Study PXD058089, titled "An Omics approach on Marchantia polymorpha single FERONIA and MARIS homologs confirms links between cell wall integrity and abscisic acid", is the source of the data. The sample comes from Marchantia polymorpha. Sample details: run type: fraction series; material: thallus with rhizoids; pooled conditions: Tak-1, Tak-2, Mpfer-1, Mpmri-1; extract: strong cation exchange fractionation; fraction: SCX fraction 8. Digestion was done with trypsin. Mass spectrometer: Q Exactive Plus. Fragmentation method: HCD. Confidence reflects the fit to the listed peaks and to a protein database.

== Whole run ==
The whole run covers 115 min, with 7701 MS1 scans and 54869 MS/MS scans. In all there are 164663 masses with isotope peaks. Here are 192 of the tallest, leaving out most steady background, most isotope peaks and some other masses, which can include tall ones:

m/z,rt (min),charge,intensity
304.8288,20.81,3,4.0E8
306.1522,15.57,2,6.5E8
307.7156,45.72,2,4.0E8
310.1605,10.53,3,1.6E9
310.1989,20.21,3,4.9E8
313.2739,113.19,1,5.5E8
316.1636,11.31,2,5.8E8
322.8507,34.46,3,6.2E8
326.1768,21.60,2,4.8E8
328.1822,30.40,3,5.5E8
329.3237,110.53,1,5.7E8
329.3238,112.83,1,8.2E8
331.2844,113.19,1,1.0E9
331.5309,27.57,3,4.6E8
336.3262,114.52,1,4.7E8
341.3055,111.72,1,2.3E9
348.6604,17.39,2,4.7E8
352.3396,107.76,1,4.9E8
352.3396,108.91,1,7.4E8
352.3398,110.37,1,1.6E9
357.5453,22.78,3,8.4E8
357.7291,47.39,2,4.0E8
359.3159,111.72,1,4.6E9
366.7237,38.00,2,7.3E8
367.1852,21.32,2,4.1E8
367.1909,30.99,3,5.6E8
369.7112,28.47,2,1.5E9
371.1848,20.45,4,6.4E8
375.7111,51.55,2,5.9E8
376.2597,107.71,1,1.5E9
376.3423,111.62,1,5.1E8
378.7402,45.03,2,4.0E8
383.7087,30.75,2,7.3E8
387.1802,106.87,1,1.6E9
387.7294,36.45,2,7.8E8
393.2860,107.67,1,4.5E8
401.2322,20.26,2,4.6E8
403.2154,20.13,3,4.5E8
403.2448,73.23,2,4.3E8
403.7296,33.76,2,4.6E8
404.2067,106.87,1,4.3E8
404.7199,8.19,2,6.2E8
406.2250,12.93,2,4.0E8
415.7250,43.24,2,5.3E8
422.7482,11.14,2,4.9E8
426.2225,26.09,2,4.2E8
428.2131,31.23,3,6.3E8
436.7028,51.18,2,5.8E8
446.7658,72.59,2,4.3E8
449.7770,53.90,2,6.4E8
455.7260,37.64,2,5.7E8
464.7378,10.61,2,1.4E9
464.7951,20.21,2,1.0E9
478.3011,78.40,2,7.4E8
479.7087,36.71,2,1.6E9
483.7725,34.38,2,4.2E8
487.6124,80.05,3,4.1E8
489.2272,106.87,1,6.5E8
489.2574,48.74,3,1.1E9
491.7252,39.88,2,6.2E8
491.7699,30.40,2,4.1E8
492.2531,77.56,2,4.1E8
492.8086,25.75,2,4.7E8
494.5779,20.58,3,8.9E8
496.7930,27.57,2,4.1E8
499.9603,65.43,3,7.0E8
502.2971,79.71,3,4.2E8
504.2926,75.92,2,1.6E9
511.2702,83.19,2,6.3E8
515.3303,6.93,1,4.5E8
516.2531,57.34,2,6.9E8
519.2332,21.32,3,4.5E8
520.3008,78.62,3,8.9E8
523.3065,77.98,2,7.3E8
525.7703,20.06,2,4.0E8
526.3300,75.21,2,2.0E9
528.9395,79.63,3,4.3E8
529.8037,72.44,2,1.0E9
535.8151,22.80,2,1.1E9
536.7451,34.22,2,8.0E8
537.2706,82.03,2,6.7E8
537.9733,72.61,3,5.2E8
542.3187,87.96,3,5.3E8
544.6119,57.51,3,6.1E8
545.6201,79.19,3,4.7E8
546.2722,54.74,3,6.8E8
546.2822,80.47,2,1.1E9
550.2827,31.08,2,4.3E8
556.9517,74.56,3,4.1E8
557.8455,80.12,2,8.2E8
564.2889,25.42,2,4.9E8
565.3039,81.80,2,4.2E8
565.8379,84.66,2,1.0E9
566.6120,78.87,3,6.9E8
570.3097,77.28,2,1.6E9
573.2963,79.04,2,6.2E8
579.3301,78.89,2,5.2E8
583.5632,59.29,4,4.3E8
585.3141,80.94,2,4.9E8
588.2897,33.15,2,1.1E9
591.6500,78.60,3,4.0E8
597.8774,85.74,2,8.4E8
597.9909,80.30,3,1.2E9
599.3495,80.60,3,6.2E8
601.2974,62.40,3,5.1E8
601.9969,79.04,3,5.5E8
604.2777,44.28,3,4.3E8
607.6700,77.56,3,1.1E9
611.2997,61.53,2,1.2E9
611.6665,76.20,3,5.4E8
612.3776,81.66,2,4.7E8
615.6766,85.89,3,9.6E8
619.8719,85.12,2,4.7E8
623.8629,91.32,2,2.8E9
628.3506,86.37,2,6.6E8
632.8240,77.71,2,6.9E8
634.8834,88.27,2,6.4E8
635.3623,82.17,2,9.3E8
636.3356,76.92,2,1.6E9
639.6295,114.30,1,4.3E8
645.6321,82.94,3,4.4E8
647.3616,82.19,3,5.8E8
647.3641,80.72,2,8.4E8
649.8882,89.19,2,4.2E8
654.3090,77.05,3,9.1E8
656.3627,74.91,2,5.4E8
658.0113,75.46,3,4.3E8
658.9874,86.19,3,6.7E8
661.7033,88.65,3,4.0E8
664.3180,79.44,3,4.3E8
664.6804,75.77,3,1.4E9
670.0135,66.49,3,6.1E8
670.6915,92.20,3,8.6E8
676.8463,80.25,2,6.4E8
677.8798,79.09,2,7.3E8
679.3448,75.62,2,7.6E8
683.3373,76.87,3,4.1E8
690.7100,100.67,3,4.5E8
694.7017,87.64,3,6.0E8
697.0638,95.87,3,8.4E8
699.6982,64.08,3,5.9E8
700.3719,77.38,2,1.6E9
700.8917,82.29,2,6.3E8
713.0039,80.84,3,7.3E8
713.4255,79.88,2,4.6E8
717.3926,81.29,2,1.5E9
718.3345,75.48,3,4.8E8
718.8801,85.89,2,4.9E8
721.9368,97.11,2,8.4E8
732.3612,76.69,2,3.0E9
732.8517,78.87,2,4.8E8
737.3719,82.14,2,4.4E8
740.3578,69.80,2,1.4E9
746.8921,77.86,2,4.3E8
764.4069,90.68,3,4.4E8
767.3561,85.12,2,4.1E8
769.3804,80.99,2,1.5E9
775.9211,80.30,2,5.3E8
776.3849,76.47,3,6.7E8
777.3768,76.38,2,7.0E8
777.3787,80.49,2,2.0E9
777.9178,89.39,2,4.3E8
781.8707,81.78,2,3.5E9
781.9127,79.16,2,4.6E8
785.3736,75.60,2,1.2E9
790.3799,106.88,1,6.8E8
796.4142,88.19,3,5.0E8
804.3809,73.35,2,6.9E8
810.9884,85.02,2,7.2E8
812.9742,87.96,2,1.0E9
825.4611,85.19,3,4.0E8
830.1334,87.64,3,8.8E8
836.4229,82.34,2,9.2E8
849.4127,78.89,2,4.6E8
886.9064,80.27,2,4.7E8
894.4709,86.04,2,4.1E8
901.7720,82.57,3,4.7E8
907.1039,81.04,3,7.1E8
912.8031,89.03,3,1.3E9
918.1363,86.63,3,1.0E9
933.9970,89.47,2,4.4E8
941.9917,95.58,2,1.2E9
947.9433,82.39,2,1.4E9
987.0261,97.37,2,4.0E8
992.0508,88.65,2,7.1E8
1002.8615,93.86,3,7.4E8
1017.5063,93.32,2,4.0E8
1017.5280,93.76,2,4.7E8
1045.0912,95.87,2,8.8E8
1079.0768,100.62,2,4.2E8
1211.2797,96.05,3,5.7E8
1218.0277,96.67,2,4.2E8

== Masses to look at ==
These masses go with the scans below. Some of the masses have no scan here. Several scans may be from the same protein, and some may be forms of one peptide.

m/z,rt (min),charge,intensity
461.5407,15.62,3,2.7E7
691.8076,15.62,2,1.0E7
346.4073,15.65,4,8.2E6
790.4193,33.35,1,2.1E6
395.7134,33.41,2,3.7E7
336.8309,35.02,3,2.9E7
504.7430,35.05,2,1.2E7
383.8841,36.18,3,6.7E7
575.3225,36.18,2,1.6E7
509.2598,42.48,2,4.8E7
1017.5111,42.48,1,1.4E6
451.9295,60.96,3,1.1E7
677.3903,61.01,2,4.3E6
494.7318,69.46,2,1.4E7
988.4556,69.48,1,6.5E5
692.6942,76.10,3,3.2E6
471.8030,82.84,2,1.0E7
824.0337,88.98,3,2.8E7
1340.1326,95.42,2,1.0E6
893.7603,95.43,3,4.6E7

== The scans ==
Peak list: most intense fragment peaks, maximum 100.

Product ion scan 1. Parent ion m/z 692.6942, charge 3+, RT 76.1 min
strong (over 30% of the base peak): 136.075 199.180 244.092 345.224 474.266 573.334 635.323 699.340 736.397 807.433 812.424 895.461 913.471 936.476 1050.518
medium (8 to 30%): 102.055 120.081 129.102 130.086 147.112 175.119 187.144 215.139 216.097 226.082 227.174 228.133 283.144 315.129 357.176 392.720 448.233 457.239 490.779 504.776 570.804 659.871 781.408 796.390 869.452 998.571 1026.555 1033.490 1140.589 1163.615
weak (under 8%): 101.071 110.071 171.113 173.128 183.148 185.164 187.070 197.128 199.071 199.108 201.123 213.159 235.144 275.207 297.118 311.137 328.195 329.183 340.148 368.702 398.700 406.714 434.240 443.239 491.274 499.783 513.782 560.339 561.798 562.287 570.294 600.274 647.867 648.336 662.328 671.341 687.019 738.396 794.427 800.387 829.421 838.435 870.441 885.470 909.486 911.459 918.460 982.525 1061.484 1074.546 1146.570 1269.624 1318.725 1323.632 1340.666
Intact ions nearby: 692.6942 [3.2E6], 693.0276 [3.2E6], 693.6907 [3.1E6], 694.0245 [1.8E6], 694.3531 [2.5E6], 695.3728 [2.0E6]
Matches:
1. VQRGEELTLNEAYVEGLR 0.99
Labelled peaks:
* 101.071 = immonium Q
* 102.055 = immonium E
* 136.075 = immonium Y
* 171.113 = internal-GL
* 175.119 = y1
* 187.070 = internal-GE
* 187.144 = internal-LT-CO
* 197.128 = internal-LT-H2O
* 215.139 = internal-LT
* 216.097 = internal-NE-CO
* 226.082 = internal-NE-H2O
* 228.133 = b2
* 244.092 = internal-NE
* 297.118 = internal-NEA-H2O
* 315.129 = internal-NEA
* 328.195 = y3-NH3
* 329.183 = internal-TLN
* 345.224 = y3
* 357.176 = internal-LNE
* 368.702 = y6++
* 406.714 = b7++
* 448.233 = b8-H2O++
* 457.239 = b8++
* 474.266 = y4
* 504.776 = b9-H2O++
* 513.782 = b9++
* 561.798 = b10-H2O++
* 562.287 = b10-NH3++
* 570.294 = b5
* 570.804 = b10++
* 573.334 = y5
* 635.323 = b11++
* 662.328 = b12-NH3++
* 671.341 = a6
* 687.019 = p-NH3+++
* 699.340 = b6
* 736.397 = y6
* 807.433 = y7
* 812.424 = b7
* 885.470 = a8
* 895.461 = b8-H2O
* 913.471 = b8
* 918.460 = y8-H2O
* 936.476 = y8
* 1026.555 = b9
* 1033.490 = y9-NH3
* 1050.518 = y9
* 1140.589 = b10
* 1146.570 = y10-NH3
* 1340.666 = b12

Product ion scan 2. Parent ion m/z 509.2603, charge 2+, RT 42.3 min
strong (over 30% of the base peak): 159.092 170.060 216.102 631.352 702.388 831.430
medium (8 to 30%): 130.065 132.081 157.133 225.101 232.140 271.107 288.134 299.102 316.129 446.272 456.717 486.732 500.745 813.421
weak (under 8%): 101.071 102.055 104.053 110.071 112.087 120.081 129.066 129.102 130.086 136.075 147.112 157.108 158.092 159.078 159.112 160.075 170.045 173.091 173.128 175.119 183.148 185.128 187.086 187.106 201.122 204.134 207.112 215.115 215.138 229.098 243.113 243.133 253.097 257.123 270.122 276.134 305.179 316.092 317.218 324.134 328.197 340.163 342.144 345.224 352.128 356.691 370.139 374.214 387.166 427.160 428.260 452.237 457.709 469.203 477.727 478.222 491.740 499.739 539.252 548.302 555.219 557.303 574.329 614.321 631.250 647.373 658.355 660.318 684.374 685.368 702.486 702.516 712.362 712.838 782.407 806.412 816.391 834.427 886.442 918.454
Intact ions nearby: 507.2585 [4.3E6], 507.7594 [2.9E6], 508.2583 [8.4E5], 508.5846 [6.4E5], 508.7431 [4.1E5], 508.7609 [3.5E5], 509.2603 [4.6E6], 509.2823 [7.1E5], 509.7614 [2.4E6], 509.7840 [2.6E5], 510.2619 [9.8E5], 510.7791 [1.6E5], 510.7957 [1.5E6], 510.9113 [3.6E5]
Matches:
1. WEAGQTLGR 0.99
Labelled peaks:
* 101.071 = immonium Q
* 102.055 = immonium E
* 112.087 = immonium R-NH3
* 129.066 = internal-AG
* 157.108 = y1-H2O
* 158.092 = y1-NH3
* 159.092 = immonium W
* 175.119 = y1
* 215.115 = y2-NH3
* 215.138 = internal-TL
* 232.140 = y2
* 257.123 = internal-AGQ
* 288.134 = a2
* 316.129 = b2
* 328.197 = y3-NH3
* 345.224 = y3
* 387.166 = b3
* 428.260 = y4-H2O
* 446.272 = y4
* 500.745 = p-NH3++
* 555.219 = b5-NH3
* 557.303 = y5-NH3
* 574.329 = y5
* 614.321 = y6-NH3
* 631.352 = y6
* 684.374 = y7-H2O
* 685.368 = y7-NH3
* 702.388 = y7
* 813.421 = y8-H2O
* 831.430 = y8

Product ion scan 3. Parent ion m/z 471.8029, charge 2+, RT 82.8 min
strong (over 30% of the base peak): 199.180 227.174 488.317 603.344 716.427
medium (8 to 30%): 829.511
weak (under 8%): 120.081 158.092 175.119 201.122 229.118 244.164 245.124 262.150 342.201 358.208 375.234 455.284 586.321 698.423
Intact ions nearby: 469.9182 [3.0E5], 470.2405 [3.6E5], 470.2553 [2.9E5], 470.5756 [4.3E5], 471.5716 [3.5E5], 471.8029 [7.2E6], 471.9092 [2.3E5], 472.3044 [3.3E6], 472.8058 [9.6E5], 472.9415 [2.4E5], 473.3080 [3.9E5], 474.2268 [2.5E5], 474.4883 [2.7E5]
Matches:
1. ILLDLISR 0.99
Labelled peaks:
* 158.092 = y1-NH3
* 175.119 = y1
* 199.180 = a2
* 201.122 = internal-IS
* 227.174 = b2
* 229.118 = internal-LD
* 245.124 = y2-NH3
* 262.150 = y2
* 342.201 = internal-LLD
* 358.208 = y3-NH3
* 375.234 = y3
* 455.284 = b4
* 488.317 = y4
* 586.321 = y5-NH3
* 603.344 = y5
* 698.423 = y6-H2O
* 716.427 = y6
* 829.511 = y7

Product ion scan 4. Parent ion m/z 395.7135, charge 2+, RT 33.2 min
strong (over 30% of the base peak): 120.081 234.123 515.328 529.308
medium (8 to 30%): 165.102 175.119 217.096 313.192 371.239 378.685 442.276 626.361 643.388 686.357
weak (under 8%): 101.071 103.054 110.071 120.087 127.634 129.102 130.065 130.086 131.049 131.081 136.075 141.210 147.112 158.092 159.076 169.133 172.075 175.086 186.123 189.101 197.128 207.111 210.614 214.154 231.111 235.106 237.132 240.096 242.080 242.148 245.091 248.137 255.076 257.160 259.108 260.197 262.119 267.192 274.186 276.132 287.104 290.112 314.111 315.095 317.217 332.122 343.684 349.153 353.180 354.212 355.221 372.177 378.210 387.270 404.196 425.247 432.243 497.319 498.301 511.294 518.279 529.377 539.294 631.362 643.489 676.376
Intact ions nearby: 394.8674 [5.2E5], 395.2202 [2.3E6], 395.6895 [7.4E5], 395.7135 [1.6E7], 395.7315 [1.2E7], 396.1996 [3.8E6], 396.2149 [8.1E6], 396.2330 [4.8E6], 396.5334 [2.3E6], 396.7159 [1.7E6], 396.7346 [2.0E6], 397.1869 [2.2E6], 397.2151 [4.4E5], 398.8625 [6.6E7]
Matches:
1. NFSAPVR 0.99
Labelled peaks:
* 120.081 = immonium F
* 131.081 = internal-SA-CO
* 158.092 = y1-NH3
* 159.076 = internal-SA
* 169.133 = internal-PV-CO
* 175.119 = y1
* 197.128 = internal-PV
* 207.111 = internal-FS-CO
* 217.096 = internal-FS-H2O
* 234.123 = a2
* 235.106 = internal-FS
* 245.091 = b2-NH3
* 257.160 = y2-NH3
* 262.119 = b2
* 274.186 = y2
* 332.122 = b3-NH3
* 349.153 = b3
* 354.212 = y3-NH3
* 371.239 = y3
* 425.247 = y4-NH3
* 442.276 = y4
* 511.294 = y5-H2O
* 529.308 = y5
* 676.376 = y6

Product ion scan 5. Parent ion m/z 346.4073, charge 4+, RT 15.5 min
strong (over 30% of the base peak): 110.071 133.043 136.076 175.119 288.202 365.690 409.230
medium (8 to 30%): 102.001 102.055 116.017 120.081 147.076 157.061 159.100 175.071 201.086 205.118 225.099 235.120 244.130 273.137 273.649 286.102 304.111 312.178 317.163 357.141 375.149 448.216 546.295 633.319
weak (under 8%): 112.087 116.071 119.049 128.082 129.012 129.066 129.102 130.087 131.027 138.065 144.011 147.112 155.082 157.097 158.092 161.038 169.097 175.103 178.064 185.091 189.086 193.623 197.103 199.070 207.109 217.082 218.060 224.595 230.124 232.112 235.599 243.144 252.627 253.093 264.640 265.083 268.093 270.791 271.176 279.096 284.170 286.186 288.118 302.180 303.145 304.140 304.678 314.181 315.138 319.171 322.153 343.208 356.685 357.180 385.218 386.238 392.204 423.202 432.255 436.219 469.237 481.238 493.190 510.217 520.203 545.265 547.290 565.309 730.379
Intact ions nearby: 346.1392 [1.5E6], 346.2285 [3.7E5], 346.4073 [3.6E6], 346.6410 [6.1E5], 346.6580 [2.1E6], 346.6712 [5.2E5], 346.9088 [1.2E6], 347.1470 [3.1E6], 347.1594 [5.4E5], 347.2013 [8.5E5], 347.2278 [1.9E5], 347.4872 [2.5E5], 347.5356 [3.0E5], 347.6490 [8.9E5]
Matches:
1. SSEAYDPSHPHR 0.99
Labelled peaks:
* 102.055 = immonium E
* 110.071 = immonium H
* 112.087 = immonium R-NH3
* 136.076 = immonium Y
* 147.076 = a2
* 157.061 = b2-H2O
* 157.097 = internal-PS-CO
* 158.092 = y1-NH3
* 175.071 = b2
* 175.119 = y1
* 185.091 = internal-PS
* 189.086 = internal-SE-CO
* 197.103 = internal-SH-CO
* 199.070 = internal-SE-H2O
* 201.086 = internal-EA
* 205.118 = y3++
* 217.082 = internal-SE
* 225.099 = internal-SH
* 235.120 = internal-HP
* 244.130 = y6+++
* 273.649 = y4++
* 279.096 = internal-YD
* 286.102 = b3-H2O
* 288.118 = internal-SEA
* 304.111 = b3
* 304.140 = internal-PSH-H2O
* 312.178 = y2
* 317.163 = y5++
* 322.153 = internal-PSH
* 356.685 = y6-H2O++
* 357.141 = b4-H2O
* 357.180 = y6-NH3++
* 365.690 = y6++
* 375.149 = b4
* 392.204 = y3-NH3
* 409.230 = y3
* 423.202 = y7++
* 520.203 = b5-H2O
* 546.295 = y4
* 633.319 = y5
* 730.379 = y6

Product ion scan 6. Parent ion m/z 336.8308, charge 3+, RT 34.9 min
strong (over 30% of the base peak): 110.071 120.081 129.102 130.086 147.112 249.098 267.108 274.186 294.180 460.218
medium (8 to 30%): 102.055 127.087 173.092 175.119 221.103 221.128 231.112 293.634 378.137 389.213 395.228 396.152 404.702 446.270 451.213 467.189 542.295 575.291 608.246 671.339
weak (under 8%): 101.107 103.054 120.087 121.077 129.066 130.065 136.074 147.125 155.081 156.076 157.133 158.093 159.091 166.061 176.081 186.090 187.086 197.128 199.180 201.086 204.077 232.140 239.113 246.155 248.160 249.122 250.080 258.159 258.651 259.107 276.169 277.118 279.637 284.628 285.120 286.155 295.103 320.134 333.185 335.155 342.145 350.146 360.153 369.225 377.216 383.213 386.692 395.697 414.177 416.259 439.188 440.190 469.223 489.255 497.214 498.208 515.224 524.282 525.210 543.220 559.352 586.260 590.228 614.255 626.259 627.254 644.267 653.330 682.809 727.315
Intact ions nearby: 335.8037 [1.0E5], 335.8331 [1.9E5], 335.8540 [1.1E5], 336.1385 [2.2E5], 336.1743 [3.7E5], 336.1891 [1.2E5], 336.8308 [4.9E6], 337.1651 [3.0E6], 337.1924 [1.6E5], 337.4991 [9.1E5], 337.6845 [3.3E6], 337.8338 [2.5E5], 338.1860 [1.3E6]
Matches:
1. AEHEFTFK 0.99
Labelled peaks:
* 101.107 = immonium K
* 102.055 = immonium E
* 110.071 = immonium H
* 120.081 = immonium F
* 129.102 = y1-H2O
* 130.086 = y1-NH3
* 147.112 = y1
* 173.092 = a2
* 201.086 = b2
* 221.128 = internal-FT-CO
* 231.112 = internal-FT-H2O
* 239.113 = internal-EH-CO
* 249.098 = internal-EH-H2O
* 249.122 = internal-FT
* 259.107 = internal-EF-H2O
* 267.108 = internal-EH
* 276.169 = y2-H2O
* 277.118 = internal-EF
* 294.180 = y2
* 320.134 = b3-H2O
* 377.216 = y3-H2O
* 378.137 = internal-EHE-H2O
* 395.228 = y3
* 395.697 = y6-H2O++
* 396.152 = internal-EHE
* 404.702 = y6++
* 414.177 = internal-HEF
* 460.218 = y7-H2O++
* 467.189 = b4
* 469.223 = y7++
* 515.224 = internal-HEFT
* 524.282 = y4-H2O
* 542.295 = y4
* 543.220 = internal-EHEF
* 586.260 = a5
* 614.255 = b5
* 653.330 = y5-H2O
* 671.339 = y5

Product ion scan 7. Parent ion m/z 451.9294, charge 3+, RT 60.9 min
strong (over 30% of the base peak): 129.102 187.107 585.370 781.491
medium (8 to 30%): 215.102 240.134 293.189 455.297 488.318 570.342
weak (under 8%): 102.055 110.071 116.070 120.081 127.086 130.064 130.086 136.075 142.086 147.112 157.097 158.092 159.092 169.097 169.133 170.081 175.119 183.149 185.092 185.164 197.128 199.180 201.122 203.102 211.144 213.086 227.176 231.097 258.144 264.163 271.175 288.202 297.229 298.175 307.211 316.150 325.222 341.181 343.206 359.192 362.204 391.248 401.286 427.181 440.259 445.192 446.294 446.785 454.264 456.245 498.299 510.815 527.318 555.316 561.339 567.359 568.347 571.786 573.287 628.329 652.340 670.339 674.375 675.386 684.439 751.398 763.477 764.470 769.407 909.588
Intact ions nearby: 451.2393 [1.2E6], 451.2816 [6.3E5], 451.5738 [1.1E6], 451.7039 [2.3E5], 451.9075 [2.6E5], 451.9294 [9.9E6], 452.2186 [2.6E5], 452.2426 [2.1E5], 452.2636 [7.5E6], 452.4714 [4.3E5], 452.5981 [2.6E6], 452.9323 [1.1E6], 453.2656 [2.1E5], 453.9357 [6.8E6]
Matches:
1. DVTEKPVPSLLR 0.99
Labelled peaks:
* 102.055 = immonium E
* 157.097 = internal-PS-CO
* 158.092 = y1-NH3
* 169.133 = internal-PV-CO
* 175.119 = y1
* 185.092 = internal-PS
* 187.107 = a2
* 197.128 = internal-PV
* 199.180 = internal-LL-CO
* 201.122 = internal-VT
* 203.102 = internal-TE-CO
* 213.086 = internal-TE-H2O
* 215.102 = b2
* 227.176 = internal-LL
* 231.097 = internal-TE
* 240.134 = internal-EK-H2O
* 258.144 = internal-EK
* 271.175 = y2-NH3
* 288.202 = y2
* 293.189 = y5++
* 298.175 = internal-PSL
* 316.150 = b3
* 325.222 = internal-KPV
* 341.181 = internal-TEK-H2O
* 359.192 = internal-TEK
* 391.248 = y7++
* 401.286 = y3
* 427.181 = b4-H2O
* 445.192 = b4
* 446.294 = y8-H2O++
* 446.785 = y8-NH3++
* 454.264 = internal-EKPV
* 455.297 = y8++
* 456.245 = internal-TEKP
* 488.318 = y4
* 510.815 = y9-H2O++
* 561.339 = y10-H2O++
* 567.359 = y5-H2O
* 568.347 = y5-NH3
* 570.342 = y10++
* 573.287 = b5
* 585.370 = y5
* 670.339 = b6
* 684.439 = y6
* 751.398 = b7-H2O
* 763.477 = y7-H2O
* 764.470 = y7-NH3
* 769.407 = b7
* 781.491 = y7
* 909.588 = y8

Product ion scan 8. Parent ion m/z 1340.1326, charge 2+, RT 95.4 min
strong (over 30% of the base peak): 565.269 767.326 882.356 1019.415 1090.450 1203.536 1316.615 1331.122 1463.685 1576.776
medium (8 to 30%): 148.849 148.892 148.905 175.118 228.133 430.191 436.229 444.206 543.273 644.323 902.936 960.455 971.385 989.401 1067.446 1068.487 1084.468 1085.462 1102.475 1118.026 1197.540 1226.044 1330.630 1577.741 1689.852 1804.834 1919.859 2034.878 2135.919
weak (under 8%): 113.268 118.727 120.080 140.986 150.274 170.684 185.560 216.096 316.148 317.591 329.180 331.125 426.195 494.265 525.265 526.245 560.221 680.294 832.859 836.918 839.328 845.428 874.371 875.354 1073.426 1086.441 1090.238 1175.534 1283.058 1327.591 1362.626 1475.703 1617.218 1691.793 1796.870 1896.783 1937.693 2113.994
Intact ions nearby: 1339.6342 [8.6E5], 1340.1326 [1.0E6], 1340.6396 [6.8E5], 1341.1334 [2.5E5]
Matches:
1. LNTDVTDDDLLFLLAHDSDEFNR at M+1 0.99
Labelled peaks:
* 120.080 = immonium F
* 175.118 = y1
* 216.096 = internal-NT
* 228.133 = b2
* 316.148 = internal-TDV
* 329.180 = b3
* 331.125 = internal-NTD
* 426.195 = b4-H2O
* 430.191 = internal-NTDV
* 436.229 = y3
* 444.206 = b4
* 525.265 = b5-H2O
* 526.245 = b5-NH3
* 543.273 = b5
* 565.269 = y4
* 644.323 = b6
* 680.294 = y5
* 767.326 = y6
* 836.918 = y14-NH3++
* 845.428 = y14++
* 874.371 = b8
* 882.356 = y7
* 902.936 = y15++
* 960.455 = y16++
* 971.385 = b9-H2O
* 989.401 = b9
* 1019.415 = y8
* 1068.487 = y18++
* 1073.426 = y9-NH3
* 1084.468 = b10-H2O
* 1085.462 = b10-NH3
* 1090.450 = y9
* 1102.475 = b10
* 1118.026 = y19++
* 1175.534 = y20++
* 1197.540 = b11-H2O
* 1203.536 = y10
* 1226.044 = y21++
* 1316.615 = y11
* 1330.630 = p-H2O++
* 1331.122 = p-NH3++
* 1362.626 = b12
* 1463.685 = y12
* 1475.703 = b13
* 1576.776 = y13
* 1689.852 = y14
* 1796.870 = b16
* 2113.994 = b19

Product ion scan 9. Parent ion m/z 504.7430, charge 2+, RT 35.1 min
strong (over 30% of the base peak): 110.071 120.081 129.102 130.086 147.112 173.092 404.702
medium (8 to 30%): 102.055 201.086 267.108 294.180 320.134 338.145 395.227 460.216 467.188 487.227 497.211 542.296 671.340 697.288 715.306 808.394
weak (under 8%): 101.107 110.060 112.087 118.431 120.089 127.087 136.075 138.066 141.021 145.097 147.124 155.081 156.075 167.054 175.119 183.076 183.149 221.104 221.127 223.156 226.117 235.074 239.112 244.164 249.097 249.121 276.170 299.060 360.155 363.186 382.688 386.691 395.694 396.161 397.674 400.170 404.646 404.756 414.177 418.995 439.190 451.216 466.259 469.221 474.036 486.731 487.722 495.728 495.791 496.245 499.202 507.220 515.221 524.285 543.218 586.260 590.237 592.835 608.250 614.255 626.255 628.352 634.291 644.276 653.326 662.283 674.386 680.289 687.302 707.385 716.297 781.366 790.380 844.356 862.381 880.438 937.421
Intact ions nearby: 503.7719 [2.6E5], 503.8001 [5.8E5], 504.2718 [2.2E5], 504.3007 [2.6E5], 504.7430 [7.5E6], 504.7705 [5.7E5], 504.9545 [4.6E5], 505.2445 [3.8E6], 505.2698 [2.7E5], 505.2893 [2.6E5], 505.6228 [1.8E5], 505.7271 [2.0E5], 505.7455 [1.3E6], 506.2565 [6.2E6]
Same neutral mass as scan 6, at another charge and at about the same time. The peaks in common include scan 6's b5, y1, y2, y3, y4, y5, y6++ and y7++.
Matches:
1. AEHEFTFK 0.99
Labelled peaks:
* 101.107 = immonium K
* 102.055 = immonium E
* 110.071 = immonium H
* 120.081 = immonium F
* 129.102 = y1-H2O
* 130.086 = y1-NH3
* 147.112 = y1
* 173.092 = a2
* 183.076 = b2-H2O
* 201.086 = b2
* 221.127 = internal-FT-CO
* 239.112 = internal-EH-CO
* 249.097 = internal-EH-H2O
* 249.121 = internal-FT
* 267.108 = internal-EH
* 276.170 = y2-H2O
* 294.180 = y2
* 320.134 = b3-H2O
* 338.145 = b3
* 395.227 = y3
* 395.694 = y6-H2O++
* 404.702 = y6++
* 414.177 = internal-HEF
* 439.190 = a4
* 460.216 = y7-H2O++
* 467.188 = b4
* 469.221 = y7++
* 515.221 = internal-HEFT
* 524.285 = y4-H2O
* 542.296 = y4
* 543.218 = internal-EHEF
* 586.260 = a5
* 614.255 = b5
* 653.326 = y5-H2O
* 671.340 = y5
* 697.288 = b6-H2O
* 715.306 = b6
* 790.380 = y6-H2O
* 808.394 = y6
* 844.356 = b7-H2O

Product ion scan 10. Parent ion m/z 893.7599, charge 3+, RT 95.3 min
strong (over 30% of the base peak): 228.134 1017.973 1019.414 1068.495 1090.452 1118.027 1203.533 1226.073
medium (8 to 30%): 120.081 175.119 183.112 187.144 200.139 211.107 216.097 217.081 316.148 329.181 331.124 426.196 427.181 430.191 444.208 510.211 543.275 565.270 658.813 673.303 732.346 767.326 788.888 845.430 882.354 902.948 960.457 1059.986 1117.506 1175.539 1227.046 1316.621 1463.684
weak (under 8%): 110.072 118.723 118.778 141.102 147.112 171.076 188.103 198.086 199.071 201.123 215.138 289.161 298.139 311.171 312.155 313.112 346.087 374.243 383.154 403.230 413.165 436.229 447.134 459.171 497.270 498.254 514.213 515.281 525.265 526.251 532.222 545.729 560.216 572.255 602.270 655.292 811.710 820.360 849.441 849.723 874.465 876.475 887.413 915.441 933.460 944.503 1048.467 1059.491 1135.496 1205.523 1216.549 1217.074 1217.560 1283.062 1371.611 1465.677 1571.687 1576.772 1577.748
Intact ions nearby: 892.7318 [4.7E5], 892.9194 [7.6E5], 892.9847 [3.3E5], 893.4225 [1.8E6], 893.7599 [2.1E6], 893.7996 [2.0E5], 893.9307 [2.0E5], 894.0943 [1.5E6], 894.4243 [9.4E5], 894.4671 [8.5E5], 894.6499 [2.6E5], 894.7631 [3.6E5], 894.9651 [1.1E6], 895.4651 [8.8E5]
Matches:
1. LNTDVTDDDLLFLLAHDSDEFNR at M+1 0.99
Labelled peaks:
* 110.072 = immonium H
* 120.081 = immonium F
* 175.119 = y1
* 183.112 = internal-VT-H2O
* 188.103 = internal-NT-CO
* 198.086 = internal-NT-H2O
* 199.071 = internal-TD-H2O
* 200.139 = a2
* 201.123 = internal-VT
* 211.107 = b2-NH3
* 216.097 = internal-NT
* 217.081 = internal-TD
* 228.134 = b2
* 289.161 = y2
* 298.139 = internal-TDV-H2O
* 311.171 = b3-H2O
* 312.155 = b3-NH3
* 313.112 = internal-NTD-H2O
* 316.148 = internal-TDV
* 329.181 = b3
* 331.124 = internal-NTD
* 346.087 = internal-DDD
* 374.243 = internal-LLF
* 426.196 = b4-H2O
* 427.181 = b4-NH3
* 430.191 = internal-NTDV
* 436.229 = y3
* 444.208 = b4
* 447.134 = internal-TDDD
* 459.171 = internal-DDDL
* 510.211 = y8++
* 515.281 = a5
* 525.265 = b5-H2O
* 526.251 = b5-NH3
* 543.275 = b5
* 545.729 = y9++
* 565.270 = y4
* 602.270 = y10++
* 658.813 = y11++
* 732.346 = y12++
* 767.326 = y6
* 788.888 = y13++
* 845.430 = y14++
* 882.354 = y7
* 887.413 = p-H2O+++
* 902.948 = y15++
* 960.457 = y16++
* 1017.973 = y17++
* 1019.414 = y8
* 1059.491 = y18-H2O++
* 1059.986 = y18-NH3++
* 1068.495 = y18++
* 1090.452 = y9
* 1118.027 = y19++
* 1175.539 = y20++
* 1203.533 = y10
* 1217.560 = y21-NH3++
* 1226.073 = y21++
* 1316.621 = y11
* 1463.684 = y12
* 1576.772 = y13

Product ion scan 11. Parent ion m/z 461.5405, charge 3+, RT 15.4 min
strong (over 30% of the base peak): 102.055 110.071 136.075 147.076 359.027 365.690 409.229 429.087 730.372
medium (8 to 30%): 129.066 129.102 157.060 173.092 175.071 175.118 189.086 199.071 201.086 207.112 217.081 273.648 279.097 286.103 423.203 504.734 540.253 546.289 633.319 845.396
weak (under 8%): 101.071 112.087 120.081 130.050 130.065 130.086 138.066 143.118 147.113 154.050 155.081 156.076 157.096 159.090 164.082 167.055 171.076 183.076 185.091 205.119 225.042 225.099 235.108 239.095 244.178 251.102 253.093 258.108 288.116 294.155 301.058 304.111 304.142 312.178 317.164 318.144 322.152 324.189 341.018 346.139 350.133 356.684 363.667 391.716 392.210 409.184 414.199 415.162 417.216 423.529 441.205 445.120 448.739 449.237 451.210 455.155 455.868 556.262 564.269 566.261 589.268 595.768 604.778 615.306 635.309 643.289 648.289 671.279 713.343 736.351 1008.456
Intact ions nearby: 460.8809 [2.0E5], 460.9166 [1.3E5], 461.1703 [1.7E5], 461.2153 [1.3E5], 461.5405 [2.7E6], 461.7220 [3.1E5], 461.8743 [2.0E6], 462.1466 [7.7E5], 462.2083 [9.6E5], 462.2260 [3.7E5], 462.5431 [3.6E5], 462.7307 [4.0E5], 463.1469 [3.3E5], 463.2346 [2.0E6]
The same neutral mass as scan 5, at another charge and at about the same time. The peaks in common include that scan's y3++, y4, y4++, y5, y5++, y6, y6++ and y7++.
Matches:
1. SSEAYDPSHPHR 0.99
Labelled peaks:
* 102.055 = immonium E
* 110.071 = immonium H
* 112.087 = immonium R-NH3
* 136.075 = immonium Y
* 147.076 = a2
* 157.060 = b2-H2O
* 157.096 = internal-PS-CO
* 173.092 = internal-EA-CO
* 175.071 = b2
* 175.118 = y1
* 183.076 = internal-EA-H2O
* 185.091 = internal-PS
* 189.086 = internal-SE-CO
* 199.071 = internal-SE-H2O
* 201.086 = internal-EA
* 205.119 = y3++
* 207.112 = internal-AY-CO
* 217.081 = internal-SE
* 225.099 = internal-SH
* 235.108 = internal-AY
* 251.102 = internal-YD-CO
* 273.648 = y4++
* 279.097 = internal-YD
* 286.103 = b3-H2O
* 288.116 = internal-SEA
* 304.111 = b3
* 304.142 = internal-PSH-H2O
* 312.178 = y2
* 317.164 = y5++
* 322.152 = internal-PSH
* 350.133 = internal-AYD
* 356.684 = y6-H2O++
* 365.690 = y6++
* 409.229 = y3
* 414.199 = y7-H2O++
* 423.203 = y7++
* 455.868 = p-NH3+++
* 504.734 = y8++
* 540.253 = y9++
* 546.289 = y4
* 556.262 = internal-PSHPH
* 595.768 = y10-H2O++
* 604.778 = y10++
* 615.306 = y5-H2O
* 633.319 = y5
* 648.289 = y11++
* 713.343 = y6-NH3
* 730.372 = y6
* 845.396 = y7
* 1008.456 = y8

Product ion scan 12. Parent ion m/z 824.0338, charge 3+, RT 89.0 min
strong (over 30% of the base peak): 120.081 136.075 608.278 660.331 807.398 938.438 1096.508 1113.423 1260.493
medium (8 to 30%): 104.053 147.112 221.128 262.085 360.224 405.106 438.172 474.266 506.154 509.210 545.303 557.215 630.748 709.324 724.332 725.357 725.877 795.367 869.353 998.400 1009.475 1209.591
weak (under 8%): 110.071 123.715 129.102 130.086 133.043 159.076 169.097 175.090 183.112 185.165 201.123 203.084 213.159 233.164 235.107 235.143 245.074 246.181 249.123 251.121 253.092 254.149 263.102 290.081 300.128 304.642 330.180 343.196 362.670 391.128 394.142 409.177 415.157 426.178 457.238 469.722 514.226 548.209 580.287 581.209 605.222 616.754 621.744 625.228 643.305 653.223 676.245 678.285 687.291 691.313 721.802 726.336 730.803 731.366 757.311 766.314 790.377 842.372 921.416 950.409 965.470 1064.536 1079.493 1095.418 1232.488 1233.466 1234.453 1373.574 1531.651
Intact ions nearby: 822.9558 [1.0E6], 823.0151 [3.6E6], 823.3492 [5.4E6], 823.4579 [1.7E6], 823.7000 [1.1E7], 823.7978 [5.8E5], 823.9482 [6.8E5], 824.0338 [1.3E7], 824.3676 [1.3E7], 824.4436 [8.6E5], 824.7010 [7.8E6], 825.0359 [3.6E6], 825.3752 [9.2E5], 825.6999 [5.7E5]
Matches:
1. HDGQAVTC(cam)EDFLSAMFDANNVK at M+1 0.99
Labelled peaks:
* 104.053 = immonium M
* 110.071 = immonium H
* 120.081 = immonium F
* 129.102 = y1-H2O
* 130.086 = y1-NH3
* 133.043 = immonium C(cam)
* 147.112 = y1
* 159.076 = internal-SA
* 175.090 = internal-AM-CO
* 183.112 = internal-VT-H2O
* 201.123 = internal-VT
* 203.084 = internal-AM
* 235.107 = internal-DF-CO
* 246.181 = y2
* 253.092 = b2
* 262.085 = internal-TC(cam)
* 263.102 = internal-DF
* 290.081 = internal-C(cam)E
* 300.128 = internal-ANN
* 304.642 = b6++
* 343.196 = y3-NH3
* 360.224 = y3
* 391.128 = internal-TC(cam)E
* 394.142 = internal-MFD
* 405.106 = internal-C(cam)ED
* 415.157 = internal-DANN
* 426.178 = b8-H2O++
* 438.172 = b4
* 457.238 = y4-NH3
* 469.722 = y8++
* 474.266 = y4
* 506.154 = internal-TC(cam)ED
* 509.210 = b5
* 545.303 = y5
* 548.209 = b10-H2O++
* 557.215 = b10++
* 608.278 = b6
* 621.744 = b11-H2O++
* 630.748 = b11++
* 643.305 = y6-NH3
* 660.331 = y6
* 678.285 = b12-H2O++
* 687.291 = b12++
* 691.313 = b7-H2O
* 709.324 = b7
* 721.802 = b13-H2O++
* 730.803 = b13++
* 790.377 = y7-NH3
* 807.398 = y7
* 869.353 = b8
* 921.416 = y8-NH3
* 938.438 = y8
* 998.400 = b9
* 1009.475 = y9
* 1095.418 = b10-H2O
* 1096.508 = y10
* 1113.423 = b10
* 1209.591 = y11
* 1260.493 = b11
* 1373.574 = b12
* 1531.651 = b14

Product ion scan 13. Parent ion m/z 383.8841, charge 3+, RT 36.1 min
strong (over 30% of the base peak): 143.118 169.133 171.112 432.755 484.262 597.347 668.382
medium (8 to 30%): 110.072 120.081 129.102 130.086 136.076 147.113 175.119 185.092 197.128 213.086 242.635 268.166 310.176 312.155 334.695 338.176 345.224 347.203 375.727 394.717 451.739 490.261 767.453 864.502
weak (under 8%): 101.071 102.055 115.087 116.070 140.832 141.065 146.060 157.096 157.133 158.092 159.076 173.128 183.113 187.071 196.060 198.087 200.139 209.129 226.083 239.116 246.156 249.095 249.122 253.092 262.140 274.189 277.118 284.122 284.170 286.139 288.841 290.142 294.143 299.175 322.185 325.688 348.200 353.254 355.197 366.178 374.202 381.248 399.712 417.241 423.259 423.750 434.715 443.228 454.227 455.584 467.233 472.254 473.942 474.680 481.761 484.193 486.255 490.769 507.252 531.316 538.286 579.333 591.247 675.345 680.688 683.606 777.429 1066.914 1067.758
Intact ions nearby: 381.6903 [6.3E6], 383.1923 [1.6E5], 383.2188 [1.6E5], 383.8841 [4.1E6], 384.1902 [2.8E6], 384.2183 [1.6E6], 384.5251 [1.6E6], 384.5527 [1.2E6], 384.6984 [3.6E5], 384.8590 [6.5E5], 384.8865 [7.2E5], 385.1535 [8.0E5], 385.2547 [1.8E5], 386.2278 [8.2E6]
Matches:
1. VADPVAIHTAR 0.99
Labelled peaks:
* 110.072 = immonium H
* 143.118 = a2
* 158.092 = y1-NH3
* 159.076 = internal-AD-CO
* 169.133 = internal-PV-CO
* 171.112 = b2
* 175.119 = y1
* 185.092 = internal-DP-CO
* 187.071 = internal-AD
* 197.128 = internal-PV
* 213.086 = internal-DP
* 239.116 = internal-HT
* 242.635 = y4++
* 246.156 = y2
* 268.166 = internal-PVA
* 284.122 = internal-ADP
* 286.139 = b3
* 288.841 = y8+++
* 299.175 = y5++
* 312.155 = internal-DPV
* 322.185 = internal-AIH
* 325.688 = y6-H2O++
* 334.695 = y6++
* 347.203 = y3
* 381.248 = internal-PVAI
* 423.750 = y8-H2O++
* 432.755 = y8++
* 467.233 = y4-NH3
* 484.262 = y4
* 579.333 = y5-H2O
* 597.347 = y5
* 668.382 = y6
* 767.453 = y7
* 864.502 = y8

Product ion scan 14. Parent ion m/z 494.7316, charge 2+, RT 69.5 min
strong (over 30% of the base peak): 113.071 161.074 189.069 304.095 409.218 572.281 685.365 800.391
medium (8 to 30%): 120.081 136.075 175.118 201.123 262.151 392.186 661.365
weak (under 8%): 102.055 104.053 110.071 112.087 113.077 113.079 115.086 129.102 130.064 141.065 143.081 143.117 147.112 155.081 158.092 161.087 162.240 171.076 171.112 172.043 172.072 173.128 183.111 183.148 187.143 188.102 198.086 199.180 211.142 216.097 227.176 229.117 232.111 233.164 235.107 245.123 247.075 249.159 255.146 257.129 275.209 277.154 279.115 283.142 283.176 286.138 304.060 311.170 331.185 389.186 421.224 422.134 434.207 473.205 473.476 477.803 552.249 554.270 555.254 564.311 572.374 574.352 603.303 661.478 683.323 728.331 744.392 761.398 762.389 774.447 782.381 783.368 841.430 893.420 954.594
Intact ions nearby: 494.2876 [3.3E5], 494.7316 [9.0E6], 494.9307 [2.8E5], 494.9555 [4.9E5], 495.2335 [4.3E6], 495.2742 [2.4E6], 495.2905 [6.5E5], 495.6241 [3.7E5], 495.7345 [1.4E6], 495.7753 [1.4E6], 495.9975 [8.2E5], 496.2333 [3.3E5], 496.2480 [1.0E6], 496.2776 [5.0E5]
Matches:
1. GMDLYFSR 0.99
Labelled peaks:
* 104.053 = immonium M
* 112.087 = immonium R-NH3
* 120.081 = immonium F
* 136.075 = immonium Y
* 158.092 = y1-NH3
* 161.074 = a2
* 175.118 = y1
* 189.069 = b2
* 201.123 = internal-DL-CO
* 229.117 = internal-DL
* 235.107 = internal-FS
* 245.123 = y2-NH3
* 247.075 = internal-MD
* 249.159 = internal-LY-CO
* 262.151 = y2
* 277.154 = internal-LY
* 304.095 = b3
* 409.218 = y3
* 554.270 = y4-H2O
* 555.254 = y4-NH3
* 572.281 = y4
* 685.365 = y5
* 782.381 = y6-H2O
* 783.368 = y6-NH3
* 800.391 = y6

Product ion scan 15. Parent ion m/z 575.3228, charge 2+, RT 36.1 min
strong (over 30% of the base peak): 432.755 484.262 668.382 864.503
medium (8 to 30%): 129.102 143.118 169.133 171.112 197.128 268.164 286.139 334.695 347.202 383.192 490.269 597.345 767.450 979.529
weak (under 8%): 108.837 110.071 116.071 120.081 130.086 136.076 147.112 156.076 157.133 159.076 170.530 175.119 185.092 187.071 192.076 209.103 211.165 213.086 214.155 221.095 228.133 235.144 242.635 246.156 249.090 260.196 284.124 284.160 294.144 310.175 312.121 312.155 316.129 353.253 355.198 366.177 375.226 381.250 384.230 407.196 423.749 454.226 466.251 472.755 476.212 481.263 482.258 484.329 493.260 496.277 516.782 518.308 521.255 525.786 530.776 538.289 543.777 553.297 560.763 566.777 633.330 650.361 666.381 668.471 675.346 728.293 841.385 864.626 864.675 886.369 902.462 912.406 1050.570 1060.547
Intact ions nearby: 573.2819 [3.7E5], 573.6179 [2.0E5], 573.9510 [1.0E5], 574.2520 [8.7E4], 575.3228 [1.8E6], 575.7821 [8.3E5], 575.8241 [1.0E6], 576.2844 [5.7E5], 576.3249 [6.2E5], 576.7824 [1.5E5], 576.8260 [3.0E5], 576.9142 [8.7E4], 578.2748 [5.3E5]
The same neutral mass as scan 13, at another charge and at about the same time. Shared peaks include that scan's y3, y4, y5, y6, y6++, y7, y8 and y8++.
Matches:
1. VADPVAIHTAR 0.99
Labelled peaks:
* 110.071 = immonium H
* 143.118 = a2
* 159.076 = internal-AD-CO
* 169.133 = internal-PV-CO
* 171.112 = b2
* 175.119 = y1
* 185.092 = internal-DP-CO
* 187.071 = internal-AD
* 197.128 = internal-PV
* 213.086 = internal-DP
* 246.156 = y2
* 268.164 = internal-PVA
* 284.124 = internal-ADP
* 286.139 = b3
* 312.155 = internal-DPV
* 334.695 = y6++
* 347.202 = y3
* 355.198 = a4
* 375.226 = y7-H2O++
* 381.250 = internal-PVAI
* 383.192 = b4
* 384.230 = y7++
* 423.749 = y8-H2O++
* 432.755 = y8++
* 466.251 = y4-H2O
* 481.263 = y9-H2O++
* 482.258 = b5
* 484.262 = y4
* 490.269 = y9++
* 516.782 = y10-H2O++
* 518.308 = internal-PVAIH
* 525.786 = y10++
* 553.297 = b6
* 597.345 = y5
* 666.381 = b7
* 668.382 = y6
* 767.450 = y7
* 864.503 = y8
* 979.529 = y9
* 1050.570 = y10

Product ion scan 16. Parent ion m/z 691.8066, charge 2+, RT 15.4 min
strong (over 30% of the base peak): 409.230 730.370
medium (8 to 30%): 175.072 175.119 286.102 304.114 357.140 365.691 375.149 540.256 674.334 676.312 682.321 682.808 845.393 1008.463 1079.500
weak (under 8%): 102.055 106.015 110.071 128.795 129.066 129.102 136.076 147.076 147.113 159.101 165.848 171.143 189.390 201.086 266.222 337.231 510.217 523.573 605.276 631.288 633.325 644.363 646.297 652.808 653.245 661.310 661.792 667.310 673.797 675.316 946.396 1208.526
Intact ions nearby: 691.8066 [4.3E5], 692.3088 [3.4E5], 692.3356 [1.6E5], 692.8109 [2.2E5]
The same neutral mass as scan 11, at another charge and at about the same time. The peaks in common include scan 11's y1, y3, y5, y6, y6++, y7, y8 and y9++.
Matches:
1. SSEAYDPSHPHR 0.99
Labelled peaks:
* 102.055 = immonium E
* 110.071 = immonium H
* 136.076 = immonium Y
* 147.076 = a2
* 175.072 = b2
* 175.119 = y1
* 201.086 = internal-EA
* 286.102 = b3-H2O
* 304.114 = b3
* 357.140 = b4-H2O
* 365.691 = y6++
* 375.149 = b4
* 409.230 = y3
* 540.256 = y9++
* 633.325 = y5
* 653.245 = b6
* 682.808 = p-H2O++
* 730.370 = y6
* 845.393 = y7
* 1008.463 = y8
* 1079.500 = y9
* 1208.526 = y10

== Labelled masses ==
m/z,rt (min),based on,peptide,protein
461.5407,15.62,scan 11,SSEAYDPSHPHR,Puromycin-sensitive aminopeptidase (A0A2R6X1M0)
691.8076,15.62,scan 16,SSEAYDPSHPHR,Puromycin-sensitive aminopeptidase (A0A2R6X1M0)
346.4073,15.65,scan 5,SSEAYDPSHPHR,Puromycin-sensitive aminopeptidase (A0A2R6X1M0)
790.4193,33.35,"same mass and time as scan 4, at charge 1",NFSAPVR,Puromycin-sensitive aminopeptidase (A0A2R6X1M0)
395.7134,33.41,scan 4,NFSAPVR,Puromycin-sensitive aminopeptidase (A0A2R6X1M0)
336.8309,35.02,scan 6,AEHEFTFK,Puromycin-sensitive aminopeptidase (A0A2R6X1M0)
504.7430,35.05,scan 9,AEHEFTFK,Puromycin-sensitive aminopeptidase (A0A2R6X1M0)
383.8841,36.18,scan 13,VADPVAIHTAR,Puromycin-sensitive aminopeptidase (A0A2R6X1M0)
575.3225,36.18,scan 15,VADPVAIHTAR,Puromycin-sensitive aminopeptidase (A0A2R6X1M0)
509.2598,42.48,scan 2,WEAGQTLGR,Puromycin-sensitive aminopeptidase (A0A2R6X1M0)
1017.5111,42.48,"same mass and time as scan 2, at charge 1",WEAGQTLGR,Puromycin-sensitive aminopeptidase (A0A2R6X1M0)
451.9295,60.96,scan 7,DVTEKPVPSLLR,Puromycin-sensitive aminopeptidase (A0A2R6X1M0)
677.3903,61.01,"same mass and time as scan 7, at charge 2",DVTEKPVPSLLR,Puromycin-sensitive aminopeptidase (A0A2R6X1M0)
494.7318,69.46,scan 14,GMDLYFSR,Puromycin-sensitive aminopeptidase (A0A2R6X1M0)
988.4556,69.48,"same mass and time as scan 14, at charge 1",GMDLYFSR,Puromycin-sensitive aminopeptidase (A0A2R6X1M0)
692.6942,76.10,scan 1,VQRGEELTLNEAYVEGLR,Puromycin-sensitive aminopeptidase (A0A2R6X1M0)
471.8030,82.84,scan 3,ILLDLISR,Puromycin-sensitive aminopeptidase (A0A2R6X1M0)
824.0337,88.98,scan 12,HDGQAVTC(cam)EDFLSAMFDANNVK at M+1,Puromycin-sensitive aminopeptidase (A0A2R6X1M0)
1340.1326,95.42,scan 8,LNTDVTDDDLLFLLAHDSDEFNR at M+1,Puromycin-sensitive aminopeptidase (A0A2R6X1M0)
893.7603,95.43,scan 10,LNTDVTDDDLLFLLAHDSDEFNR at M+1,Puromycin-sensitive aminopeptidase (A0A2R6X1M0)

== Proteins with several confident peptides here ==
- Scans 1, 2, 3, 4, 5, 6, 7, 8, 9, 10, 11, 12, 13, 14, 15 and 16: 11 peptides of Puromycin-sensitive aminopeptidase (MARPO_0042s0035, A0A2R6X1M0). These scans cover residues 509-538, 634-692, 694-719, 750-760 and 784-795 of its 990 residues.